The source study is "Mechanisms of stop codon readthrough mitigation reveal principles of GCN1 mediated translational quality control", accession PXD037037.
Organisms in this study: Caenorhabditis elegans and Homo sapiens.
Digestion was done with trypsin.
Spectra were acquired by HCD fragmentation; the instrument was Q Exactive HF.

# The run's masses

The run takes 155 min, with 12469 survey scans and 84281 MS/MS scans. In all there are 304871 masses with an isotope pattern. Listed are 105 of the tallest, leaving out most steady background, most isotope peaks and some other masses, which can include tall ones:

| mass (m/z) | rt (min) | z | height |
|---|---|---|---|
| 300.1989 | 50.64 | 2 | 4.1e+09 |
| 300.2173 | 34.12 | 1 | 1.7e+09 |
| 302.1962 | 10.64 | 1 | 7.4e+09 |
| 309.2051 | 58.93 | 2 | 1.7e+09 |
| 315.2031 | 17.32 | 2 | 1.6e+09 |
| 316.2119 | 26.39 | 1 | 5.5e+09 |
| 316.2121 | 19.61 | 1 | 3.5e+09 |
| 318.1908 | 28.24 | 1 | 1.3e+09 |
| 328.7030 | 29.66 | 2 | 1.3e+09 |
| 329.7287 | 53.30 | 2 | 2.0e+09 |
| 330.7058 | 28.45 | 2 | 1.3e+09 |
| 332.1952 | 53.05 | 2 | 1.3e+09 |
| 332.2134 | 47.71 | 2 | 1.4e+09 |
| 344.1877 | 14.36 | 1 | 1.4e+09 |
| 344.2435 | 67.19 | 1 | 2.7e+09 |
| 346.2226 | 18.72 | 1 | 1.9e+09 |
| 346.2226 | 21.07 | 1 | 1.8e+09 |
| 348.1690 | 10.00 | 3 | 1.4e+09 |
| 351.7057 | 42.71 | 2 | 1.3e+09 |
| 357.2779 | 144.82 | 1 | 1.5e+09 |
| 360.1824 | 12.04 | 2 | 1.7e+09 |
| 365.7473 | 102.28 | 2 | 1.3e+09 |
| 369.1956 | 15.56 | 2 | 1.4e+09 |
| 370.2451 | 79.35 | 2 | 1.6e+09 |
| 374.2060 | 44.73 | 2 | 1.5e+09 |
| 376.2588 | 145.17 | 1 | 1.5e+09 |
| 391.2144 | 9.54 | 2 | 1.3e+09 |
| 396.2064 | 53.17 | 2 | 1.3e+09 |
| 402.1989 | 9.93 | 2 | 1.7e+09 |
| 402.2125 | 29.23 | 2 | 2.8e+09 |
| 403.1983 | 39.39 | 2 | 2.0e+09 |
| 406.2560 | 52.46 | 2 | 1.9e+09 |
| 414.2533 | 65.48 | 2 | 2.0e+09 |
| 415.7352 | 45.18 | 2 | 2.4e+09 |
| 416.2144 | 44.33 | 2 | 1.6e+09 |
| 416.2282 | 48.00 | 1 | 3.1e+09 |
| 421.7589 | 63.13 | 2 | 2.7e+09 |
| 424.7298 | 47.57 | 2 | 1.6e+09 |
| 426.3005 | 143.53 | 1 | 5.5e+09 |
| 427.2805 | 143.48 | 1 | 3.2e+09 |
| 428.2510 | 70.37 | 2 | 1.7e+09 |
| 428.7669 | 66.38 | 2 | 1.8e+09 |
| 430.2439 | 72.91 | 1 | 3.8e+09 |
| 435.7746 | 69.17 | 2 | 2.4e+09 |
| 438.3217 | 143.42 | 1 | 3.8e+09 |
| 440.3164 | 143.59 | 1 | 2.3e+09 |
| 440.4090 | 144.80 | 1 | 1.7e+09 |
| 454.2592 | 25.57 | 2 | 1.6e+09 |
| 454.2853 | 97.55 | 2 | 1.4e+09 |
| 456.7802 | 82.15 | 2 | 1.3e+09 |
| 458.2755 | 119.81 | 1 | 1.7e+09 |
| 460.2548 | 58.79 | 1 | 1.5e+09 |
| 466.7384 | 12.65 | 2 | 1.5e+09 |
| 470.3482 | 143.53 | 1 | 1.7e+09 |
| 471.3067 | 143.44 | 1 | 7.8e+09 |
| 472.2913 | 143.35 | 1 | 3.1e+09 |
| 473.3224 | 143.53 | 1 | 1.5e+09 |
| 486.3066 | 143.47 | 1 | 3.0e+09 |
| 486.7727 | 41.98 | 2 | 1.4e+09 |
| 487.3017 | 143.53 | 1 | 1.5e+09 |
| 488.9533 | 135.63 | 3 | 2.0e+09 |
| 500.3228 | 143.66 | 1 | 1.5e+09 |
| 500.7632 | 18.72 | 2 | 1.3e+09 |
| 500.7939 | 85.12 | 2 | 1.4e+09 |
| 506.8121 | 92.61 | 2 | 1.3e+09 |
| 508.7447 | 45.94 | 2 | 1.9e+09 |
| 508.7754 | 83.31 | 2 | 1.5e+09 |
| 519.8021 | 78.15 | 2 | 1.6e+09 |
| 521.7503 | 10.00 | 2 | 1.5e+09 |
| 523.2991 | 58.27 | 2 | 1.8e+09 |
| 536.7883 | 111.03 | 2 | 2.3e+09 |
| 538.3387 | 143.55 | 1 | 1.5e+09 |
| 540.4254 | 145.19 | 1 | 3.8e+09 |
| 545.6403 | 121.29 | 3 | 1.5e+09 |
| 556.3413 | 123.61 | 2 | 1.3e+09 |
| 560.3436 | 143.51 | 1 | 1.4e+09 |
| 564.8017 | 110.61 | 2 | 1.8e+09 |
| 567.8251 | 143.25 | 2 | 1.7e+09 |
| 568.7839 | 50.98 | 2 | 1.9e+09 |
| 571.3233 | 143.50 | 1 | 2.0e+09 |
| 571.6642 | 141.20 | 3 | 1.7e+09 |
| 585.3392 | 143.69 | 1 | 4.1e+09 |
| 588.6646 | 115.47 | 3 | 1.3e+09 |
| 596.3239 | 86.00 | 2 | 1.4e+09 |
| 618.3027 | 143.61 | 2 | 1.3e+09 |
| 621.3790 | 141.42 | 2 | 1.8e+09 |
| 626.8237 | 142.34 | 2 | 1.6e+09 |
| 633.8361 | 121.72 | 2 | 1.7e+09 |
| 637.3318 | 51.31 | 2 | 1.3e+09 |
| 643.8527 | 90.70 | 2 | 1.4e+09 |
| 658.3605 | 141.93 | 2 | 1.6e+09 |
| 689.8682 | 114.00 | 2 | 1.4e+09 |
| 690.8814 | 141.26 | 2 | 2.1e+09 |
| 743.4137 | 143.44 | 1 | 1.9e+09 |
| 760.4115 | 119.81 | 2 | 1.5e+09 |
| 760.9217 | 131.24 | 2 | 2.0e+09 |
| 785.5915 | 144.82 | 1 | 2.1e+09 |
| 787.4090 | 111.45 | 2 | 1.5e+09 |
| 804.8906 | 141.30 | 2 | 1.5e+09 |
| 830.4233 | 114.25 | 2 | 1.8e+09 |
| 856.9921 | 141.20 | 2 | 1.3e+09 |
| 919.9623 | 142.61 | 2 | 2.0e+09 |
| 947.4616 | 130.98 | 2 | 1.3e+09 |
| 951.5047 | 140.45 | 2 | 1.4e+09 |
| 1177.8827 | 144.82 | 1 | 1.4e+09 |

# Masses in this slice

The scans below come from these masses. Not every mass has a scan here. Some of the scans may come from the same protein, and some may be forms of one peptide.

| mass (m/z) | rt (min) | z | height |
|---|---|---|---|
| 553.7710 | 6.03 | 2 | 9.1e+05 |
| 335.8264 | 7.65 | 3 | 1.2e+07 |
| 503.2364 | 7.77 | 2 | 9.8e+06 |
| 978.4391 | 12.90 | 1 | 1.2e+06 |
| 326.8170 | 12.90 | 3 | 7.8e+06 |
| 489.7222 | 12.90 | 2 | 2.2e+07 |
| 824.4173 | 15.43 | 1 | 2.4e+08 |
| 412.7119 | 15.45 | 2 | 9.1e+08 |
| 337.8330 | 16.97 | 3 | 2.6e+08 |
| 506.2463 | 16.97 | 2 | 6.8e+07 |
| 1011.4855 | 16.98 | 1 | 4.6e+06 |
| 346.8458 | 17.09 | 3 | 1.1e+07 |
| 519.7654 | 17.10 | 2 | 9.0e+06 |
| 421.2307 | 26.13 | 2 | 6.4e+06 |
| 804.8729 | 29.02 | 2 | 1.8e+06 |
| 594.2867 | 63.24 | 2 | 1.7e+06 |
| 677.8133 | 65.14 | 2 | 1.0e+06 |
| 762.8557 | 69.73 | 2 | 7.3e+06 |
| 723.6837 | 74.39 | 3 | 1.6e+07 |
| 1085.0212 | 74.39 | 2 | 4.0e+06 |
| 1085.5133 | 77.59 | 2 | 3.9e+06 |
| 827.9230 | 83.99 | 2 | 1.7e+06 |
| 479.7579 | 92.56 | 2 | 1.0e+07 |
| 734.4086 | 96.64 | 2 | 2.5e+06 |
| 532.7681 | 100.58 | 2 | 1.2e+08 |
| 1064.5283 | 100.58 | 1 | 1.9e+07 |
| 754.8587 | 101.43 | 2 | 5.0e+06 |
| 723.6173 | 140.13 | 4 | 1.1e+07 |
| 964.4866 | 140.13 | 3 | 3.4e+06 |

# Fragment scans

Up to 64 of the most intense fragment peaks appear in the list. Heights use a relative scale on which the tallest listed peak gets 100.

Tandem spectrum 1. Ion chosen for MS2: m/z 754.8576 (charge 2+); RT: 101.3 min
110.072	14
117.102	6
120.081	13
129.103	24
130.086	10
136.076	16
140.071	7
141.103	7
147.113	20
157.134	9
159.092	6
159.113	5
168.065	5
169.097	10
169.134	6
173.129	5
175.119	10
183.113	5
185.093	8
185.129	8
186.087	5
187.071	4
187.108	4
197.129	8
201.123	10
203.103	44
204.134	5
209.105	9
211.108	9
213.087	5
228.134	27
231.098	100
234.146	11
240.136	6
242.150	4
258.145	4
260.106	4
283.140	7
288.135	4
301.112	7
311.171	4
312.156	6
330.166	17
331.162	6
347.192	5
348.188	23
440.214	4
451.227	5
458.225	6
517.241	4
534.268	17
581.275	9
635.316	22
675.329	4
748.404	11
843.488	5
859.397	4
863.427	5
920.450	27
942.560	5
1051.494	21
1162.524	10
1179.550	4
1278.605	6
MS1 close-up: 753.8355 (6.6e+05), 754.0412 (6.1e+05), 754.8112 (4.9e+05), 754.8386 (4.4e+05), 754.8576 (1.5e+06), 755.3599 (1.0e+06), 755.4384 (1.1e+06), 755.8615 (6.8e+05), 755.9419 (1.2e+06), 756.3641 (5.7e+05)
What each peak is: 129.103 y1-18, 130.086 y1-17, 147.113 y1, 159.092 Imm-W, 203.103 a2, 213.087 b2-18, 228.134 internal VQ, 231.098 b2, 234.146 y2, 260.106 internal QM, 288.135 internal TW, 312.156 b3-18, 330.166 b3, 331.162 y3-17, 348.188 y3, 440.214 b4-18, 458.225 b4, 517.241 y4-17, 534.268 y4, 581.275 y10-18^2+, 635.316 y5, 748.404 y6, 863.427 y7, 920.450 y8, 1051.494 y9, 1162.524 y10-17, 1179.550 y10
Leading candidate: TEVQMGDITWNSK
How sure: almost certain
Source protein: Large ribosomal subunit protein uL23m (mrpl-23, Q9GYS9)

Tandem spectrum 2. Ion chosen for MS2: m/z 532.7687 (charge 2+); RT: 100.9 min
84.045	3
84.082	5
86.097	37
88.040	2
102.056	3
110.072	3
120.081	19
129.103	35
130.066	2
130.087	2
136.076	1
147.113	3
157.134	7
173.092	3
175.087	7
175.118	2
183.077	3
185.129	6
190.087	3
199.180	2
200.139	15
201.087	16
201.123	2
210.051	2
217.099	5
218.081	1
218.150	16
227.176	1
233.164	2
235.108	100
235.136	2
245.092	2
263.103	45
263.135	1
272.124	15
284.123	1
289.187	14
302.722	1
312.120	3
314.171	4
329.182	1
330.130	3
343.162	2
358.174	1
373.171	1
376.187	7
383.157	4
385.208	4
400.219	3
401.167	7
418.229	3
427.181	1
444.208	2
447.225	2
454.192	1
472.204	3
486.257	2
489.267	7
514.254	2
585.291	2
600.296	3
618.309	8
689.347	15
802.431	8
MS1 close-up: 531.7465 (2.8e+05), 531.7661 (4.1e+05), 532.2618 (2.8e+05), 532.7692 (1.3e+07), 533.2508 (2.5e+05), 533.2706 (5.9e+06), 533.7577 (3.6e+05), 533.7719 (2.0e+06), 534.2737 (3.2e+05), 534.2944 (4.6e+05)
What each peak is: 84.045 Imm-E-18, 84.082 Imm-K-17, 86.097 Imm-L/I, 88.040 a1, 102.056 Imm-E, 120.081 Imm-F, 157.134 internal LA-28, 173.092 internal AE-28, 183.077 internal AE-18, 185.129 internal LA, 200.139 y2-18, 201.087 internal AE, 201.123 y2-17, 218.150 y2, 235.108 a2, 245.092 b2-18, 263.103 b2, 272.124 internal AEA, 289.187 y3, 312.120 internal EAE-18, 314.171 internal LAE, 329.182 internal EAK, 330.130 internal EAE, 358.174 b3-18, 376.187 b3, 385.208 internal LAEA, 400.219 y4-18, 401.167 internal AEAE, 418.229 y4, 447.225 b4, 489.267 y5, 600.296 y6-18, 618.309 y6, 689.347 y7, 802.431 y8
Leading candidate: DFLAEAEAKA
How sure: almost certain
Source protein: Large ribosomal subunit protein uL3 (rpl-3, P50880)

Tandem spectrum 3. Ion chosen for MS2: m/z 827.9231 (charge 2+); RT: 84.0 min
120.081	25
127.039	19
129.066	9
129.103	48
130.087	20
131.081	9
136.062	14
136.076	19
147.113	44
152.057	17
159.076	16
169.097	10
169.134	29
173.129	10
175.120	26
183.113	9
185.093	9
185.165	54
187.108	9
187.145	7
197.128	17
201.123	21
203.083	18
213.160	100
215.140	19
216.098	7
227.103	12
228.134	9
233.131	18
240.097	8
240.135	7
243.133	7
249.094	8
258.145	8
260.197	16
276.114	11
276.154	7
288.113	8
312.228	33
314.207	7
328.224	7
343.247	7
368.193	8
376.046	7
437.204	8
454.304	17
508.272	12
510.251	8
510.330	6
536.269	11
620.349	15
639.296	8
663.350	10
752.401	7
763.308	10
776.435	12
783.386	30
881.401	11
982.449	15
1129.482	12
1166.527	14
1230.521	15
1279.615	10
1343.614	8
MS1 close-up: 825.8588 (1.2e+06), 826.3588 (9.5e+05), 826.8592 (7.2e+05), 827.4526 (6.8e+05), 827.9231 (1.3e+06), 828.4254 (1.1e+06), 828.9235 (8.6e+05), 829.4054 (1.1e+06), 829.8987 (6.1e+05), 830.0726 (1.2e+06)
What each peak is: 129.103 y1-18, 130.087 y1-17, 136.076 Imm-Y, 147.113 y1, 185.165 a2, 213.160 b2, 258.145 y2-18, 276.154 y2, 312.228 b3, 314.207 internal VLT, 510.251 y4, 639.296 y5, 881.401 y7, 982.449 y8, 1129.482 y9, 1166.527 y10-64, 1230.521 y10, 1279.615 y11-64, 1343.614 y11
Leading candidate: VLVLTM(ox)TNQEYAEK
How sure: almost certain
Source protein: Transport and Golgi organization protein 1 homolog (CELE_T22C1.6, Q22666)

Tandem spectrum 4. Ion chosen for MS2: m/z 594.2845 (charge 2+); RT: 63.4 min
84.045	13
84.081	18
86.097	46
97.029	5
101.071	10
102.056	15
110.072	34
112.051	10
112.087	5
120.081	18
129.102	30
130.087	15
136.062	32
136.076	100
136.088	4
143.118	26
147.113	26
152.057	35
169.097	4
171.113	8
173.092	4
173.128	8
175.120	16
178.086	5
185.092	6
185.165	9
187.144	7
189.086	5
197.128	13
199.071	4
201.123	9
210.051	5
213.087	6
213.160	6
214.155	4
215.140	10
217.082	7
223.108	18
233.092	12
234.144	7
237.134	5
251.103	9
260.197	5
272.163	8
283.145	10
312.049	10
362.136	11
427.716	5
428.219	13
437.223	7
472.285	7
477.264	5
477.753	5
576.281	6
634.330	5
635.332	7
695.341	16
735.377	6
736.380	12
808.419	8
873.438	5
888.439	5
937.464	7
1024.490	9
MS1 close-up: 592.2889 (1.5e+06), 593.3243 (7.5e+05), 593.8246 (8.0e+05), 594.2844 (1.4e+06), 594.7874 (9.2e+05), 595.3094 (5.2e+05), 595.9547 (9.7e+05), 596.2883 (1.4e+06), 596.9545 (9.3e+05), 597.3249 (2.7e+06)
What each peak is: 84.045 Imm-E-18, 84.081 Imm-K-17, 86.097 Imm-L/I, 102.056 Imm-E, 129.102 y1-18, 130.087 y1-17, 136.076 Imm-Y, 147.113 y1, 223.108 a2, 233.092 b2-18, 234.144 y2, 251.103 b2, 362.136 b3-18, 576.281 y5-18, 695.341 y6, 808.419 y7, 937.464 y8, 1024.490 y9
Leading candidate: YSELTSC(cam)LSK
How sure: almost certain
Source protein: Transport and Golgi organization protein 1 homolog (CELE_T22C1.6, Q22666)

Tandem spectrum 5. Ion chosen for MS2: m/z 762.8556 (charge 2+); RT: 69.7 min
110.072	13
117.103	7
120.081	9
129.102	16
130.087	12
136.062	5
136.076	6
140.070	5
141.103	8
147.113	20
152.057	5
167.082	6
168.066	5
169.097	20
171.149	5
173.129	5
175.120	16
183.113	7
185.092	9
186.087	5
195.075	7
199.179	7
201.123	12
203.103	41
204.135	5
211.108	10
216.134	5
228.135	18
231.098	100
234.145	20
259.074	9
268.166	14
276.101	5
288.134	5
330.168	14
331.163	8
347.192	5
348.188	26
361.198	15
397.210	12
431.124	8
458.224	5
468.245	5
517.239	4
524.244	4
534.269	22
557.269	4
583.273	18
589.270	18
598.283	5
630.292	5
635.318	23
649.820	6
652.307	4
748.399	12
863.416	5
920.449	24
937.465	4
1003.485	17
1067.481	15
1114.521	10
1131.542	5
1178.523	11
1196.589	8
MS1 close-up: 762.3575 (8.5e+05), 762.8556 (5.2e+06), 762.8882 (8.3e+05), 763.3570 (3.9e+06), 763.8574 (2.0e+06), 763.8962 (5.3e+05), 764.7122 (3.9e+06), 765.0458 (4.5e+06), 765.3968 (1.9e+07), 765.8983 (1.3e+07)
Relative to scan 1, this peptide measures about 16.00 Da heavier. Recurring here: scan 1's y1, y2, y3, y4, y5, y6, y7 and y8. Shifted by that mass: scan 1's y9 to 1067.481.
What each peak is: 129.102 y1-18, 130.087 y1-17, 147.113 y1, 203.103 a2, 216.134 y2-18, 228.135 internal VQ, 231.098 b2, 234.145 y2, 276.101 internal QM(ox), 288.134 internal TW, 330.168 b3, 331.163 y3-17, 348.188 y3, 458.224 b4, 517.239 y4-17, 534.269 y4, 589.270 y10-18^2+, 598.283 b6-64, 635.318 y5, 748.399 y6, 863.416 y7, 920.449 y8, 1003.485 y9-64, 1067.481 y9, 1131.542 y10-64, 1178.523 y10-17
Leading candidate: TEVQM(ox)GDITWNSK
How sure: almost certain
Source protein: Large ribosomal subunit protein uL23m (mrpl-23, Q9GYS9)

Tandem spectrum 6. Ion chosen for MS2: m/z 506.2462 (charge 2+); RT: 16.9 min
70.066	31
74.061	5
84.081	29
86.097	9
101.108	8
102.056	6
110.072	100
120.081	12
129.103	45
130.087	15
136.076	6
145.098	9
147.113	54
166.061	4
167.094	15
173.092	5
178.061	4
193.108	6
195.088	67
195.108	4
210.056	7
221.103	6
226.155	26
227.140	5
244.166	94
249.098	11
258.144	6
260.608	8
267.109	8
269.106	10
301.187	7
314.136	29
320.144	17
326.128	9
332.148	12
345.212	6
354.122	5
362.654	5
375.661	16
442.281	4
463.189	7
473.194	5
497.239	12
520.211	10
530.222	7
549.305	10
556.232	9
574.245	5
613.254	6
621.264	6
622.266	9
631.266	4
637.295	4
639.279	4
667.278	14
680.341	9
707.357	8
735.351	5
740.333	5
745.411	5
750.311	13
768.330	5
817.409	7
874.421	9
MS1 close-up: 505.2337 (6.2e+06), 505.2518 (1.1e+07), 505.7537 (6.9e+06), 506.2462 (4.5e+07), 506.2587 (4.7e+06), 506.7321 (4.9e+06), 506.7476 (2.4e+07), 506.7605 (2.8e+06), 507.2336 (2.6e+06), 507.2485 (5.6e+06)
What each peak is: 70.066 Imm-P, 74.061 Imm-T, 84.081 Imm-K-17, 101.108 Imm-K, 110.072 Imm-H, 120.081 Imm-F, 129.103 y1-18, 130.087 y1-17, 147.113 y1, 167.094 a2, 195.088 b2, 226.155 y2-18, 227.140 y2-17, 244.166 y2, 260.608 b5^2+, 269.106 internal HM, 314.136 b3-18, 326.128 internal GHM, 332.148 b3, 345.212 y3, 375.661 b7-18^2+, 463.189 b4, 473.194 internal HMGF, 497.239 precursor-18^2+, 520.211 b5, 549.305 y5, 639.279 a6, 667.278 b6, 680.341 y6, 740.333 a7, 750.311 b7-18, 768.330 b7, 817.409 y7, 874.421 y8
Leading candidate: HGHMGFTPK
How sure: almost certain
Source protein: Large ribosomal subunit protein uL3 (rpl-3, P50880)

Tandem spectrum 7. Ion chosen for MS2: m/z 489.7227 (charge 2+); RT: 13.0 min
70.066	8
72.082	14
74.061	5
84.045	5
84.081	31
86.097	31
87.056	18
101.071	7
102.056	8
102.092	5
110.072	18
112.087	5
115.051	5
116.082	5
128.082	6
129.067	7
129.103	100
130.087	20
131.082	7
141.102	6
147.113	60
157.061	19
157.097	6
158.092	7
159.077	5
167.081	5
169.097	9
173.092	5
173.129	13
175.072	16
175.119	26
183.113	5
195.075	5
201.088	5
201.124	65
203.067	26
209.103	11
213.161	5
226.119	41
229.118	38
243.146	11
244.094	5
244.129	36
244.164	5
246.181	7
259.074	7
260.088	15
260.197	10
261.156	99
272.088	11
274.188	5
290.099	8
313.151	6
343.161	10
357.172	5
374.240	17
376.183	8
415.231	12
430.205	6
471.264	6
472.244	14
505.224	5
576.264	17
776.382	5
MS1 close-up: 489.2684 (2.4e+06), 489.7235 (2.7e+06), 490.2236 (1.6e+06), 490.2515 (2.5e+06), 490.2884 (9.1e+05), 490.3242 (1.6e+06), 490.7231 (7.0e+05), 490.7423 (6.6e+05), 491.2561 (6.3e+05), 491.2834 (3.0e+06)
What each peak is: 84.045 Imm-E-18, 84.081 Imm-K-17, 86.097 Imm-L/I, 87.056 Imm-N, 102.056 Imm-E, 129.103 y1-18, 130.087 y1-17, 147.113 y1, 175.072 a2, 203.067 b2, 243.146 y2-18, 244.129 y2-17, 261.156 y2, 272.088 b3-18, 290.099 b3, 376.183 y3, 505.224 y4, 576.264 y5, 776.382 y7
Leading candidate: SDSLAEDNK
How sure: almost certain
Source protein: Transport and Golgi organization protein 1 homolog (CELE_T22C1.6, Q22666)

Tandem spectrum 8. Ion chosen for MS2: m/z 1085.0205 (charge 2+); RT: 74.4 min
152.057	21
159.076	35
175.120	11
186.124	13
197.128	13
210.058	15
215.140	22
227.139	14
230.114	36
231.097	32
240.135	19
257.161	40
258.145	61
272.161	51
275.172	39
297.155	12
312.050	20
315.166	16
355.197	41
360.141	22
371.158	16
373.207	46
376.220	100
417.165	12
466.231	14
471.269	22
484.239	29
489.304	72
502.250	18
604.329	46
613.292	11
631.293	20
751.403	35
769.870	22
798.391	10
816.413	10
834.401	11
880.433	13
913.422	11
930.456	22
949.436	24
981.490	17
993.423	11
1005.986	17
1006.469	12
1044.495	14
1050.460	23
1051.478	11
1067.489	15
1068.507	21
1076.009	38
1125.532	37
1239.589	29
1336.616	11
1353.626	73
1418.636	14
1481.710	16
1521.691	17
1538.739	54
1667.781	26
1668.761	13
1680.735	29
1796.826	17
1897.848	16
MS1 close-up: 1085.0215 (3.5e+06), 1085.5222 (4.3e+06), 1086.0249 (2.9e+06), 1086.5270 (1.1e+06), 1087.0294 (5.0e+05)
What each peak is: 159.076 b2, 186.124 internal GK, 197.128 internal LT-18, 215.140 internal LT, 230.114 internal TQ, 231.097 internal TE, 257.161 y2-18, 258.145 y2-17, 272.161 b3, 275.172 y2, 297.155 internal EGK-18, 315.166 internal EGK, 355.197 b4-18, 360.141 internal TEE, 373.207 b4, 376.220 y3, 417.165 internal TEEG, 484.239 b5-18, 489.304 y4, 502.250 b5, 604.329 y5, 613.292 b6-18, 631.293 b6, 751.403 y6, 769.870 y14^2+, 798.391 b8-18, 816.413 b8, 834.401 y15^2+, 880.433 y7, 913.422 b9-17, 930.456 b9, 949.436 y17^2+, 981.490 y8, 1005.986 y18^2+, 1044.495 b10, 1051.478 y9-17, 1068.507 y9, 1076.009 precursor-18^2+, 1125.532 y10, 1239.589 y11, 1336.616 y12-17, 1353.626 y12, 1418.636 b14, 1481.710 y13, 1521.691 y14-17, 1538.739 y14, 1667.781 y15, 1680.735 b16, 1796.826 y16, 1897.848 y17
Leading candidate: SALTEEGKNNGSTEFDLTQK
How sure: almost certain
Source protein: Large ribosomal subunit protein uL3 (rpl-3, P50880)

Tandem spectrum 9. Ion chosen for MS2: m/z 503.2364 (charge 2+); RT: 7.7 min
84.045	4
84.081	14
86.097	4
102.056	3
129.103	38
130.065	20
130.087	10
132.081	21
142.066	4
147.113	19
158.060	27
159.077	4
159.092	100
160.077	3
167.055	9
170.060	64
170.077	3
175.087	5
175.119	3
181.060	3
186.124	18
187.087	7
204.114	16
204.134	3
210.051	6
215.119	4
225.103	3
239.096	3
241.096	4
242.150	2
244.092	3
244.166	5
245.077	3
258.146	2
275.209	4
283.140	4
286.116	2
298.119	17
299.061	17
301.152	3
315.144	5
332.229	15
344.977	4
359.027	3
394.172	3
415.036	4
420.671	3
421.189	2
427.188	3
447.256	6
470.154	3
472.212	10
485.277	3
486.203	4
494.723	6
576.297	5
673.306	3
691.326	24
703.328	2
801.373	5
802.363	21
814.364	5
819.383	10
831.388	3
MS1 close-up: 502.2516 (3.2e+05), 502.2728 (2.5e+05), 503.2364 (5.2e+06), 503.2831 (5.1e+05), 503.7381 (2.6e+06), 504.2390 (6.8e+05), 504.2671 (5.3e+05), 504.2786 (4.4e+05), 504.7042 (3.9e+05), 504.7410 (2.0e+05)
What each peak is: 84.045 Imm-E-18, 84.081 Imm-K-17, 102.056 Imm-E, 129.103 y1-18, 130.087 y1-17, 147.113 y1, 159.092 Imm-W, 275.209 y2, 298.119 b2-17, 301.152 internal DGK, 315.144 b2, 332.229 y3, 447.256 y4, 494.723 precursor-17^2+, 576.297 y5, 691.326 y6, 801.373 y7-18, 802.363 y7-17, 819.383 y7
Leading candidate: WQDEDGKK
How sure: almost certain
Source protein: Large ribosomal subunit protein uL3 (rpl-3, P50880) (or a close relative)

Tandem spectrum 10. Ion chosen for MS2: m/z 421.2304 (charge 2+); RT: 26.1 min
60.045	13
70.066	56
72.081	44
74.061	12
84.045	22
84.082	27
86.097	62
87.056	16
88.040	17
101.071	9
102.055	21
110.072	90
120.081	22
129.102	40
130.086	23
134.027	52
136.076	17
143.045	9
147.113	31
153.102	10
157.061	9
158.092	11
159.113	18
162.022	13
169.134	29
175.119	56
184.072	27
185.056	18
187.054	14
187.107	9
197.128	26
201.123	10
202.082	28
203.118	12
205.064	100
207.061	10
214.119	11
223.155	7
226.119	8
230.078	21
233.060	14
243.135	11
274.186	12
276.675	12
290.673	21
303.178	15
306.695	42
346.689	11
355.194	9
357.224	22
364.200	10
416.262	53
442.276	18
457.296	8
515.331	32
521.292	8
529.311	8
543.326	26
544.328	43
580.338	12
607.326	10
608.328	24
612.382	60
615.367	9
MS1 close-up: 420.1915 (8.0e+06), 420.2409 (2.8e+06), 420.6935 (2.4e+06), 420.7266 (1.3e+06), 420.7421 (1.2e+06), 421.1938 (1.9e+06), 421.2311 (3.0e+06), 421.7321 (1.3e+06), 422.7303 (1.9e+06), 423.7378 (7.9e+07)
What each peak is: 70.066 Imm-P, 72.081 Imm-V, 84.045 Imm-Q-17, 86.097 Imm-L/I, 87.056 a1, 88.040 Imm-D, 101.071 Imm-Q, 158.092 y1-17, 175.119 y1, 202.082 a2, 230.078 b2, 303.178 y2, 306.695 y5^2+, 416.262 y3, 515.331 y4, 612.382 y5
Leading candidate: NDPVIQR
How sure: highly likely
Other possibilities: NDPVLQR, less likely
The sequence fits with Ile and with Leu.
Source protein: ASC-1 (trip-4, G5EDK1)

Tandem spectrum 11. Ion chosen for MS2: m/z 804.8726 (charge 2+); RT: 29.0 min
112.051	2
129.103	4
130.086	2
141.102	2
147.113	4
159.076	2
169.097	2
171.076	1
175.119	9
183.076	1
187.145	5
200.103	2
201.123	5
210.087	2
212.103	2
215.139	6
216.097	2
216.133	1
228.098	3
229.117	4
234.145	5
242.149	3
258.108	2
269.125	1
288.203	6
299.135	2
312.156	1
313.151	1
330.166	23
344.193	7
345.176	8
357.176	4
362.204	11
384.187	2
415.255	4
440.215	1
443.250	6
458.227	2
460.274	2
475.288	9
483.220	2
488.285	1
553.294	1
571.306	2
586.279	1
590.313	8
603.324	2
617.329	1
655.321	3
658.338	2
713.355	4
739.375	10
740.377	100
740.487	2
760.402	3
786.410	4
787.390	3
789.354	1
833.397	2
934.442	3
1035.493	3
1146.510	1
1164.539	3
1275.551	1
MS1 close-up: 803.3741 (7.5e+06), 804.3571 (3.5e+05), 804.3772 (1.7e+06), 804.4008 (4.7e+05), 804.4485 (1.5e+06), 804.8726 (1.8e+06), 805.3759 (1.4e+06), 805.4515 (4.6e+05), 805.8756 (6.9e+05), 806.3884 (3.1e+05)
What each peak is: 129.103 y1-18, 130.086 y1-17, 147.113 y1, 159.076 b2, 228.098 b3-18, 299.135 b4-18, 488.285 y4, 617.329 y5, 833.397 y7, 934.442 y8, 1035.493 y9, 1146.510 y10-18, 1164.539 y10, 1275.551 y11-17
Leading candidate: ASSAQETTSEENNLK
How sure: highly likely
Source protein: Ectopic P granules protein 2 (epg-2, Q95XR4)

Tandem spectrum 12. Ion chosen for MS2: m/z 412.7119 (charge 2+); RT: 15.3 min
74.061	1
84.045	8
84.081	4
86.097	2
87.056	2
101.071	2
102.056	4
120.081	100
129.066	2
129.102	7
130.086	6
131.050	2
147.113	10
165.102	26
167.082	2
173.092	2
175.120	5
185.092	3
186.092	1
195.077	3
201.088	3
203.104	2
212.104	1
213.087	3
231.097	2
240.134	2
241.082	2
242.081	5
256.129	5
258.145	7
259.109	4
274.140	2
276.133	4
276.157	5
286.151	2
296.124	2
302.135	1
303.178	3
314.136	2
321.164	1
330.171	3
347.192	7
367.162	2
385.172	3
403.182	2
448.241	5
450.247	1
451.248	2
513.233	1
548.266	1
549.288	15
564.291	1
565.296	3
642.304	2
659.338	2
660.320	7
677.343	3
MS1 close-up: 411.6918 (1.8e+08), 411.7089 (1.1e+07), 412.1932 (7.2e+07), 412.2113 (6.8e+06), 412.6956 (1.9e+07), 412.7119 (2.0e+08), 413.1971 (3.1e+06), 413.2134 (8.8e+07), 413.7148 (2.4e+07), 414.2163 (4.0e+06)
What each peak is: 74.061 Imm-T, 84.045 Imm-E-18, 84.081 Imm-K-17, 101.071 Imm-Q, 102.056 Imm-E, 120.081 Imm-F, 129.102 y1-18, 130.086 y1-17, 147.113 y1, 173.092 internal TA, 185.092 internal TT-18, 201.088 internal AE, 203.104 internal TT, 256.129 internal TTA-18, 258.145 y2-18, 259.109 b2-17, 274.140 internal TTA, 276.133 b2, 276.157 y2, 302.135 internal TAE, 347.192 y3, 403.182 internal TTAE, 448.241 y4, 549.288 y5, 659.338 y6-18, 660.320 y6-17, 677.343 y6
Leading candidate: FQTTAEK
How sure: almost certain
Source protein: Large ribosomal subunit protein uL3 (rpl-3, P50880)

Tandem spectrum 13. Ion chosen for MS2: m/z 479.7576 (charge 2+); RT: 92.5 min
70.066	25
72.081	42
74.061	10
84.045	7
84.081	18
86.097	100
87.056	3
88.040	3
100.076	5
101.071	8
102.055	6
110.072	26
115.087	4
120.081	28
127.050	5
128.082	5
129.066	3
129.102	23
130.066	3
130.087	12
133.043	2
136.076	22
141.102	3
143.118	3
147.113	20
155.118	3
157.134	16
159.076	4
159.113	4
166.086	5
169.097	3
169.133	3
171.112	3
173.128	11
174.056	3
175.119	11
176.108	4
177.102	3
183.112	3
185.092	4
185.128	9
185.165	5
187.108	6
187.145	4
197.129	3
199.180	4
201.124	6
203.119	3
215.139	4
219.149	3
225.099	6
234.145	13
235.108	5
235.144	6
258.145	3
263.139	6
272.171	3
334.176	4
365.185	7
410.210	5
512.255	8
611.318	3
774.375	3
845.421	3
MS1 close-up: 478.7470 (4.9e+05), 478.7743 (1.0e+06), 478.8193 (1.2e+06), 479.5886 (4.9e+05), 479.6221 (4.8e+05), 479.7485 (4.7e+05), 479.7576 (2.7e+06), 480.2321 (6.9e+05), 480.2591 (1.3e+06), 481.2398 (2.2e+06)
What each peak is: 72.081 Imm-V, 84.081 Imm-K-17, 86.097 Imm-L/I, 120.081 Imm-F, 129.102 y1-18, 130.087 y1-17, 136.076 Imm-Y, 147.113 y1, 157.134 a2, 185.128 b2, 234.145 y2, 235.108 internal AY, 235.144 internal YV-28, 263.139 internal YV, 334.176 internal AYV, 365.185 y3, 410.210 internal YVF, 512.255 y4, 611.318 y5, 774.375 y6, 845.421 y7
Leading candidate: IAYVFMSK
How sure: almost certain
Source protein: Large ribosomal subunit protein uL23m (mrpl-23, Q9GYS9)

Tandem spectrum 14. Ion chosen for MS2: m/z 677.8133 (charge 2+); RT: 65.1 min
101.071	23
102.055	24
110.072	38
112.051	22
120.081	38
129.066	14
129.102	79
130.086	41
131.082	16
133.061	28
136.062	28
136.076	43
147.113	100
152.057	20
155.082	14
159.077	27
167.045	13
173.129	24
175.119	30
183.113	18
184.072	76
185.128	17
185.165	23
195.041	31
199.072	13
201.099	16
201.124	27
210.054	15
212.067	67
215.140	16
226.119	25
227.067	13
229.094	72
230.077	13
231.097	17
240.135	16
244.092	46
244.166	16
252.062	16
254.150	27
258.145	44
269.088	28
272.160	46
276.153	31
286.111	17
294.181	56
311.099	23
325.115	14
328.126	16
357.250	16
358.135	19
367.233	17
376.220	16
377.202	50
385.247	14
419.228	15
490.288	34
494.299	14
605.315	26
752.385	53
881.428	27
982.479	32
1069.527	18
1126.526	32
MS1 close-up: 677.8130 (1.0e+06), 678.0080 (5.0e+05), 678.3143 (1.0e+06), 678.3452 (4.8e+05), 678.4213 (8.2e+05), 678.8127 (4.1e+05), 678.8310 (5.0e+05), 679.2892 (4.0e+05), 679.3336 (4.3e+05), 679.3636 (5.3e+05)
What each peak is: 102.055 Imm-E, 120.081 Imm-F, 129.102 y1-18, 130.086 y1-17, 147.113 y1, 201.099 a2, 212.067 b2-17, 229.094 b2, 258.145 y2-18, 269.088 b3-17, 276.153 y2, 286.111 b3, 377.202 y3, 490.288 y4, 605.315 y5, 752.385 y6, 881.428 y7, 982.479 y8, 1126.526 y10
Leading candidate: NNGSTEFDLTQ(deam)K
How sure: almost certain
Source protein: Large ribosomal subunit protein uL3 (rpl-3, P50880)

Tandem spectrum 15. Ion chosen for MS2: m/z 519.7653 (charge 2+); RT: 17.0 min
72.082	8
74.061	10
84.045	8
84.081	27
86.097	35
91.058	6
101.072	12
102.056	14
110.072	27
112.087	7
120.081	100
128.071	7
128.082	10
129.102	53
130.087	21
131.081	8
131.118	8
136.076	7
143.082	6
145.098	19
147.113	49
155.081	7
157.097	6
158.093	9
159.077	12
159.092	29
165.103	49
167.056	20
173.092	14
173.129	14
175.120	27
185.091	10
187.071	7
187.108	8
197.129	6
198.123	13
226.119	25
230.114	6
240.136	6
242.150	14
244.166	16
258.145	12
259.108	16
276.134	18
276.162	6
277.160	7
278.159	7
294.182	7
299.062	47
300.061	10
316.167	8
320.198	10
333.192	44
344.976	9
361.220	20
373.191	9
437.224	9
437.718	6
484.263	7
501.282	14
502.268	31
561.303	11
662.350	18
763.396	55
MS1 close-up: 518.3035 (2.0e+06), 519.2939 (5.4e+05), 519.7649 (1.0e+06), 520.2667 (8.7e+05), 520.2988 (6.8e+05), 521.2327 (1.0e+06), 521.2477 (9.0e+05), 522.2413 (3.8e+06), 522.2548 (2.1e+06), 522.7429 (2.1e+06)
Compared with scan 12, the neutral mass is about 214.11 Da heavier. The peaks in common include that scan's b2. Moved by the same mass: scan 12's y1 to 361.220 (y2 here), y3 to 561.303 (y4 here), y4 to 662.350 (y5 here), y5 to 763.396 (y6 here).
What each peak is: 74.061 Imm-T, 84.045 Imm-E-18, 101.072 Imm-Q, 102.056 Imm-E, 112.087 Imm-R-17, 120.081 Imm-F, 158.093 y1-17, 175.120 y1, 259.108 b2-17, 276.134 b2, 361.220 y2, 437.224 y7-18^2+, 437.718 y7-17^2+, 561.303 y4, 662.350 y5, 763.396 y6
Leading candidate: FQTTAEK(cm)R
How sure: more likely than not
Source protein: Large ribosomal subunit protein uL3 (rpl-3, P50880), if the peptide is right

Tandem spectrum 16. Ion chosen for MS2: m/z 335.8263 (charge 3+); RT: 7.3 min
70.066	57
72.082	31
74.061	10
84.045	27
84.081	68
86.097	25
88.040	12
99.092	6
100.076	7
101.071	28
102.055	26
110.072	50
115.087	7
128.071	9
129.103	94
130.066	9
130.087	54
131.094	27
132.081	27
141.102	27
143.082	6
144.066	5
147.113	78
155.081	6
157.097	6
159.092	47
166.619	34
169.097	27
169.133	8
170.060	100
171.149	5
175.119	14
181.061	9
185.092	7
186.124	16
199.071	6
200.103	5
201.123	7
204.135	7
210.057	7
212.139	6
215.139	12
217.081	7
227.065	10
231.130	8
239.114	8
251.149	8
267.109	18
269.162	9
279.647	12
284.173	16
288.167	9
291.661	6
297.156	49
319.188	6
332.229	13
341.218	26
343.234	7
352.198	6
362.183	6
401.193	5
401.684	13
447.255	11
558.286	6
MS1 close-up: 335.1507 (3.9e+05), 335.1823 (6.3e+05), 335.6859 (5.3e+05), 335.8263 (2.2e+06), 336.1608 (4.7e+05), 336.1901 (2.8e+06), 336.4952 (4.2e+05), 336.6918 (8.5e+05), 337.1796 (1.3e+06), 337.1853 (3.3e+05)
Same neutral mass as scan 9, in a different charge state and at about the same time. Recurring here: that scan's y1, y3 and y4.
What each peak is: 74.061 y1^2+, 84.045 Imm-E-18, 84.081 Imm-K-17, 88.040 Imm-D, 101.071 Imm-Q, 102.055 Imm-E, 129.103 y1-18, 130.087 y1-17, 147.113 y1, 159.092 Imm-W, 166.619 y3^2+, 279.647 y5-18^2+, 332.229 y3, 401.193 y7-18^2+, 401.684 y7-17^2+, 447.255 y4, 558.286 y5-18
Leading candidate: WQDEDGKK
How sure: highly likely
Source protein: Large ribosomal subunit protein uL3 (rpl-3, P50880) (or a close relative)

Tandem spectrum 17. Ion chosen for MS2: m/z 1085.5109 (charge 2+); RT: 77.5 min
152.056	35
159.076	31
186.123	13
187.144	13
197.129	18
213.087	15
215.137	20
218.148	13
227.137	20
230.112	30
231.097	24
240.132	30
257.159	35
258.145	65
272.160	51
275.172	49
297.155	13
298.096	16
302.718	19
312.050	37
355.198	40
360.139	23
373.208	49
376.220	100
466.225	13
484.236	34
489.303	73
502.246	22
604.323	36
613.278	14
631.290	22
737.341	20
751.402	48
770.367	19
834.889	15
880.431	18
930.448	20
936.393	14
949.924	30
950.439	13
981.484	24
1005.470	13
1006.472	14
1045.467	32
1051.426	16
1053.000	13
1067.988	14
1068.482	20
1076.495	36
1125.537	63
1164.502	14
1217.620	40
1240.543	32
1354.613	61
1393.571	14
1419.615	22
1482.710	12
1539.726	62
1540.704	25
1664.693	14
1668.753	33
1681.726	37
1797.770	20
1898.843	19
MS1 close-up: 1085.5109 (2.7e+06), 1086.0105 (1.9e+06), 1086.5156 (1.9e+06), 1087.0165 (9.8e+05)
Against scan 8, this peptide measures about 0.98 Da heavier. Recurring here: scan 8's y2, y3, y4, y5, y6, y7, y8 and y10. Shifted by that mass: scan 8's b10 to 1045.467, b14 to 1419.615, b16 to 1681.726, y12 to 1354.613, y13 to 1482.710.
What each peak is: 159.076 b2, 186.123 internal GK, 187.144 internal LT-28, 197.129 internal LT-18, 213.087 internal TE-18, 215.137 internal LT, 230.112 internal TQ, 231.097 internal TE, 257.159 y2-18, 258.145 y2-17, 272.160 b3, 275.172 y2, 355.198 b4-18, 360.139 internal TEE, 373.208 b4, 376.220 y3, 484.236 b5-18, 489.303 y4, 502.246 b5, 604.323 y5, 613.278 b6-18, 631.290 b6, 751.402 y6, 770.367 y14^2+, 834.889 y15^2+, 880.431 y7, 930.448 b9, 949.924 y17^2+, 981.484 y8, 1006.472 y18^2+, 1045.467 b10, 1076.495 precursor-18^2+, 1125.537 y10, 1354.613 y12, 1419.615 b14, 1482.710 y13, 1539.726 y14, 1664.693 b16-17, 1668.753 y15, 1681.726 b16, 1898.843 y17
Leading candidate: SALTEEGKNN(deam)GSTEFDLTQK
How sure: almost certain
Source protein: Large ribosomal subunit protein uL3 (rpl-3, P50880)

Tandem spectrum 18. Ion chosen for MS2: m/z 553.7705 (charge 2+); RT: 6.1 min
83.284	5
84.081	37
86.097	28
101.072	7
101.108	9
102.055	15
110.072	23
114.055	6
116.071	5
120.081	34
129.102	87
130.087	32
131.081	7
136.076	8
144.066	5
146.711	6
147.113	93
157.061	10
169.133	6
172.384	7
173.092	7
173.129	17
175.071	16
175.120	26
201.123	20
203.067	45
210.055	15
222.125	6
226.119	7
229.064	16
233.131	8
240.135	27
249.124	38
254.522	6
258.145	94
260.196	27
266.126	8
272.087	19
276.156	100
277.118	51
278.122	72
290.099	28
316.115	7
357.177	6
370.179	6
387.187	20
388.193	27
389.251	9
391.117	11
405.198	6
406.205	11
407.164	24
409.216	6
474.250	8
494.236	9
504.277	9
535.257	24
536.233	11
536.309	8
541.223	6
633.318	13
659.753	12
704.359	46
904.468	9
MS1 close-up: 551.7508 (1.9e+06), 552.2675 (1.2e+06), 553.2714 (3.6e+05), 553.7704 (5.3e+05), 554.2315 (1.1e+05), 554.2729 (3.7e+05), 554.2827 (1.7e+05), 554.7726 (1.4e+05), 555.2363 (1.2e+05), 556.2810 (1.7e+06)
Against scan 7, this peptide measures about 128.10 Da heavier. The peaks in common include scan 7's b2, b3 and y1. Shifted by that mass: scan 7's y2 to 389.251 (y3 here), y3 to 504.277 (y4 here), y4 to 633.318 (y5 here), y5 to 704.359 (y6 here), y7 to 904.468 (y8 here).
What each peak is: 84.081 Imm-K-17, 86.097 Imm-L/I, 101.108 Imm-K, 102.055 Imm-E, 129.102 y1-18, 130.087 y1-17, 147.113 y1, 175.071 a2, 203.067 b2, 272.087 b3-18, 290.099 b3, 316.115 internal AED, 387.187 internal DSLA, 389.251 y3, 504.277 y4, 633.318 y5, 704.359 y6, 904.468 y8
Leading candidate: SDSLAEDNKK
How sure: almost certain
Source protein: Transport and Golgi organization protein 1 homolog (CELE_T22C1.6, Q22666)

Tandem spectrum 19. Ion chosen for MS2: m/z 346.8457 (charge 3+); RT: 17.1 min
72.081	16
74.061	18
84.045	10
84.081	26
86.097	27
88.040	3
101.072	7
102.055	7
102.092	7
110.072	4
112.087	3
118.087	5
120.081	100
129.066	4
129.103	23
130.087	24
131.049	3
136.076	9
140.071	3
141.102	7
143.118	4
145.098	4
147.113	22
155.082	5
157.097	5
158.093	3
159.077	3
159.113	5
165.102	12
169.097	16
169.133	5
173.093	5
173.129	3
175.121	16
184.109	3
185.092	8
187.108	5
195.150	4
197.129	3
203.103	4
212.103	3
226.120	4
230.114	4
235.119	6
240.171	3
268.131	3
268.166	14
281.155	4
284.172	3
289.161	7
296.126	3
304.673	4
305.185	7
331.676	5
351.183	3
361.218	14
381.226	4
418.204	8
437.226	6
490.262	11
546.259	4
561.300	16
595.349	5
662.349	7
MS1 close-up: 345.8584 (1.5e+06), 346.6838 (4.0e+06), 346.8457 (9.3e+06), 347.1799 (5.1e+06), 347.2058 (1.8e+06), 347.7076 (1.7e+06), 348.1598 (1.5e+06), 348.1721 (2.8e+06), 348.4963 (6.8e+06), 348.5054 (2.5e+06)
Compared with scan 12, this peptide measures about 214.11 Da heavier. Shifted by that mass: scan 12's y1 to 361.218 (y2 here), y2 to 490.262 (y3 here), y3 to 561.300 (y4 here), y4 to 662.349 (y5 here).
What each peak is: 74.061 Imm-T, 84.045 Imm-E-18, 101.072 Imm-Q, 102.055 Imm-E, 112.087 Imm-R-17, 120.081 Imm-F, 158.093 y1-17, 175.121 y1, 281.155 y4^2+, 331.676 y5^2+, 361.218 y2, 437.226 y7-18^2+, 490.262 y3, 561.300 y4, 662.349 y5
Leading candidate: FQTTAEK(cm)R
How sure: more likely than not
Source protein: Large ribosomal subunit protein uL3 (rpl-3, P50880), if the peptide is right

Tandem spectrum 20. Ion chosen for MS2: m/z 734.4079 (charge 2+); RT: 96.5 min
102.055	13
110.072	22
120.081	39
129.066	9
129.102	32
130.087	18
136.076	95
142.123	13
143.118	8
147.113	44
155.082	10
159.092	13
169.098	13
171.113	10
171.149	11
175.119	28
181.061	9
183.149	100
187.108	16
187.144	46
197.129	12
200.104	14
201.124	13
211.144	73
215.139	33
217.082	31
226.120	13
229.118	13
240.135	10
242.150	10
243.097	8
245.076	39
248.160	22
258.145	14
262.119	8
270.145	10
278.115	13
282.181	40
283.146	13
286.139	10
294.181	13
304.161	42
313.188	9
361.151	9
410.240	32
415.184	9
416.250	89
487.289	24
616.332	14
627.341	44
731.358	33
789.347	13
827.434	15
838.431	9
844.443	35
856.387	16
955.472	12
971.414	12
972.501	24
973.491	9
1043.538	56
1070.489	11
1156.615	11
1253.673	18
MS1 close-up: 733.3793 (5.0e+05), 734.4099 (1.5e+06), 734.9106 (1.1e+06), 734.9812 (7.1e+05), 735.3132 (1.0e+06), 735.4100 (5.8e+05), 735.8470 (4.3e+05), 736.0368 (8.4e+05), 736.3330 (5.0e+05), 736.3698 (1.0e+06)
What each peak is: 102.055 Imm-E, 129.102 y1-18, 130.087 y1-17, 147.113 y1, 187.144 a2, 197.129 b2-18, 215.139 b2, 240.135 internal APA, 248.160 y2, 270.145 internal PAT, 282.181 internal PLA, 294.181 b3-18, 313.188 internal LAQ, 410.240 internal PLAQ, 416.250 y4, 487.289 y5, 616.332 y6, 627.341 y12^2+, 731.358 y7, 844.443 y8, 955.472 y9-17, 972.501 y9, 1043.538 y10, 1156.615 y11, 1253.673 y12
Leading candidate: ITPLAQIDEAPATK
How sure: almost certain
Source protein: Pharynx and intestine in excess protein 1 (pie-1, Q94131)

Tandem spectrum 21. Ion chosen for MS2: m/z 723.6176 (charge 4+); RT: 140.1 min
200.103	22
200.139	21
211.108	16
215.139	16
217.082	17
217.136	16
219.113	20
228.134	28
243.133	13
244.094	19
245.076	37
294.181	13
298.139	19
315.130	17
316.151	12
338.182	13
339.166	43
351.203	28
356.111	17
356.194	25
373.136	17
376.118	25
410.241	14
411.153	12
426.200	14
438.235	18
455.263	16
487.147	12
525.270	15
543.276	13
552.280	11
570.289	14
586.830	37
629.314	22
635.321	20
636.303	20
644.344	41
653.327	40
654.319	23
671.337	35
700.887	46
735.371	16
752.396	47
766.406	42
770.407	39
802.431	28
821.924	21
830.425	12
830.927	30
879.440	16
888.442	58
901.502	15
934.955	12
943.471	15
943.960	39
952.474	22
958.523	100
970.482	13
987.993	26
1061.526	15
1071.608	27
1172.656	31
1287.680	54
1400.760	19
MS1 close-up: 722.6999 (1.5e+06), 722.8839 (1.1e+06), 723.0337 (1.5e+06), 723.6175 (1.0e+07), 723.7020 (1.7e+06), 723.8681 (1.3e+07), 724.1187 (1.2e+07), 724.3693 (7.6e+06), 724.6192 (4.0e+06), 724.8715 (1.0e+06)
What each peak is: 200.103 internal AQ, 200.139 a2, 211.108 b2-17, 215.139 internal TI, 217.082 internal DT, 219.113 internal FA, 228.134 b2, 244.094 internal QD, 245.076 internal DE, 294.181 y2, 298.139 internal VDT-18, 315.130 internal AQD, 316.151 internal VDT, 338.182 b3-18, 339.166 b3-17, 351.203 y3, 356.194 b3, 373.136 internal QDE, 376.118 internal DEM, 438.235 b4-17, 455.263 b4, 552.280 b5-18, 570.289 b5, 586.830 y11^2+, 635.321 y17^3+, 644.344 y12^2+, 653.327 b6-18, 671.337 b6, 700.887 y13^2+, 752.396 b7-18, 766.406 y14^2+, 770.407 b7, 802.431 y7, 821.924 y15-18^2+, 830.927 y15^2+, 879.440 y16-18^2+, 888.442 y16^2+, 901.502 y8, 943.471 y17-18^2+, 943.960 y17-17^2+, 952.474 y17^2+, 958.523 y9, 987.993 y18^2+, 1061.526 y19^2+, 1071.608 y10, 1172.656 y11, 1287.680 y12, 1400.760 y13
Leading candidate: QVQVDTVFAQDEMIDTIGVTRGHGFK
How sure: almost certain
Source protein: Large ribosomal subunit protein uL3 (rpl-3, P50880)

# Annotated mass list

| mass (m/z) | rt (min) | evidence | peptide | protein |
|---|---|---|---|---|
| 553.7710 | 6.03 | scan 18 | SDSLAEDNKK | Transport and Golgi organization protein 1 homolog (Q22666) |
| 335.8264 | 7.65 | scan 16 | WQDEDGKK | rpl-3 (or a close relative) |
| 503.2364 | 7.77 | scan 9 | WQDEDGKK | rpl-3 (or a close relative) |
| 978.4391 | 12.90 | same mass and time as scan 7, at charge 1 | SDSLAEDNK | Transport and Golgi organization protein 1 homolog (Q22666) |
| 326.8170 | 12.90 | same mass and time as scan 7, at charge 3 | SDSLAEDNK | Transport and Golgi organization protein 1 homolog (Q22666) |
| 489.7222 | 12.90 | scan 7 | SDSLAEDNK | Transport and Golgi organization protein 1 homolog (Q22666) |
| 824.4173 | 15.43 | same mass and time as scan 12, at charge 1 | FQTTAEK | rpl-3 |
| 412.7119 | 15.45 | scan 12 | FQTTAEK | rpl-3 |
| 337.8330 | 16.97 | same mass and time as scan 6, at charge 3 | HGHMGFTPK | rpl-3 |
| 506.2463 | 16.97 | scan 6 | HGHMGFTPK | rpl-3 |
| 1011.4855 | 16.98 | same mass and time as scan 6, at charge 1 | HGHMGFTPK | rpl-3 |
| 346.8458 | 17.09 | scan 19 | FQTTAEK(cm)R (uncertain) | rpl-3, if the peptide is right |
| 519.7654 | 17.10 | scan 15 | FQTTAEK(cm)R (uncertain) | rpl-3, if the peptide is right |
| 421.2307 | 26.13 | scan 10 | NDPVIQR | trip-4 |
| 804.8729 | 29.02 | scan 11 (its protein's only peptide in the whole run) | ASSAQETTSEENNLK | epg-2 (rests on one peptide) |
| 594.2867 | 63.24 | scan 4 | YSELTSC(cam)LSK | Transport and Golgi organization protein 1 homolog (Q22666) |
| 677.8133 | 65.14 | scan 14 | NNGSTEFDLTQ(deam)K | rpl-3 |
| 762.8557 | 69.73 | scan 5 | TEVQM(ox)GDITWNSK | mrpl-23 |
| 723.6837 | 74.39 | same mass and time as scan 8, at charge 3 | SALTEEGKNNGSTEFDLTQK | rpl-3 |
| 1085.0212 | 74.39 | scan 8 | SALTEEGKNNGSTEFDLTQK | rpl-3 |
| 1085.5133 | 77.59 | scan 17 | SALTEEGKNN(deam)GSTEFDLTQK | rpl-3 |
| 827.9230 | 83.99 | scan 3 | VLVLTM(ox)TNQEYAEK | Transport and Golgi organization protein 1 homolog (Q22666) |
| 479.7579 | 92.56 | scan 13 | IAYVFMSK | mrpl-23 |
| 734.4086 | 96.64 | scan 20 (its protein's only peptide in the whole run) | ITPLAQIDEAPATK | pie-1 (rests on one peptide) |
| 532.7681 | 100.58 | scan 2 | DFLAEAEAKA | rpl-3 |
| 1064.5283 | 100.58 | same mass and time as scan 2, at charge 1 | DFLAEAEAKA | rpl-3 |
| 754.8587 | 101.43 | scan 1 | TEVQMGDITWNSK | mrpl-23 |
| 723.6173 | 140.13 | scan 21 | QVQVDTVFAQDEMIDTIGVTRGHGFK | rpl-3 |
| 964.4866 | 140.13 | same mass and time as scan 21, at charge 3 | QVQVDTVFAQDEMIDTIGVTRGHGFK | rpl-3 |

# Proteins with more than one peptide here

- Scans 1, 5 and 13: 2 peptides of Large ribosomal subunit protein uL23m (mrpl-23, Q9GYS9). These scans cover residues 73-85 and 102-109 of its 159 residues.
- Scans 2, 6, 8, 9, 12, 14, 16, 17 and 21: 7 peptides of Large ribosomal subunit protein uL3 (rpl-3, P50880). These scans cover residues 11-19, 137-144, 204-229, 290-309, 376-382 and 392-401 of its 401 residues. 1 of the peptides could also come from a close relative. Scans 15 and 19 may belong here too.
- Scans 3, 4, 7 and 18: 4 peptides of Transport and Golgi organization protein 1 homolog (CELE_T22C1.6, Q22666). These scans cover residues 132-141, 238-247 and 287-300 of its 335 residues.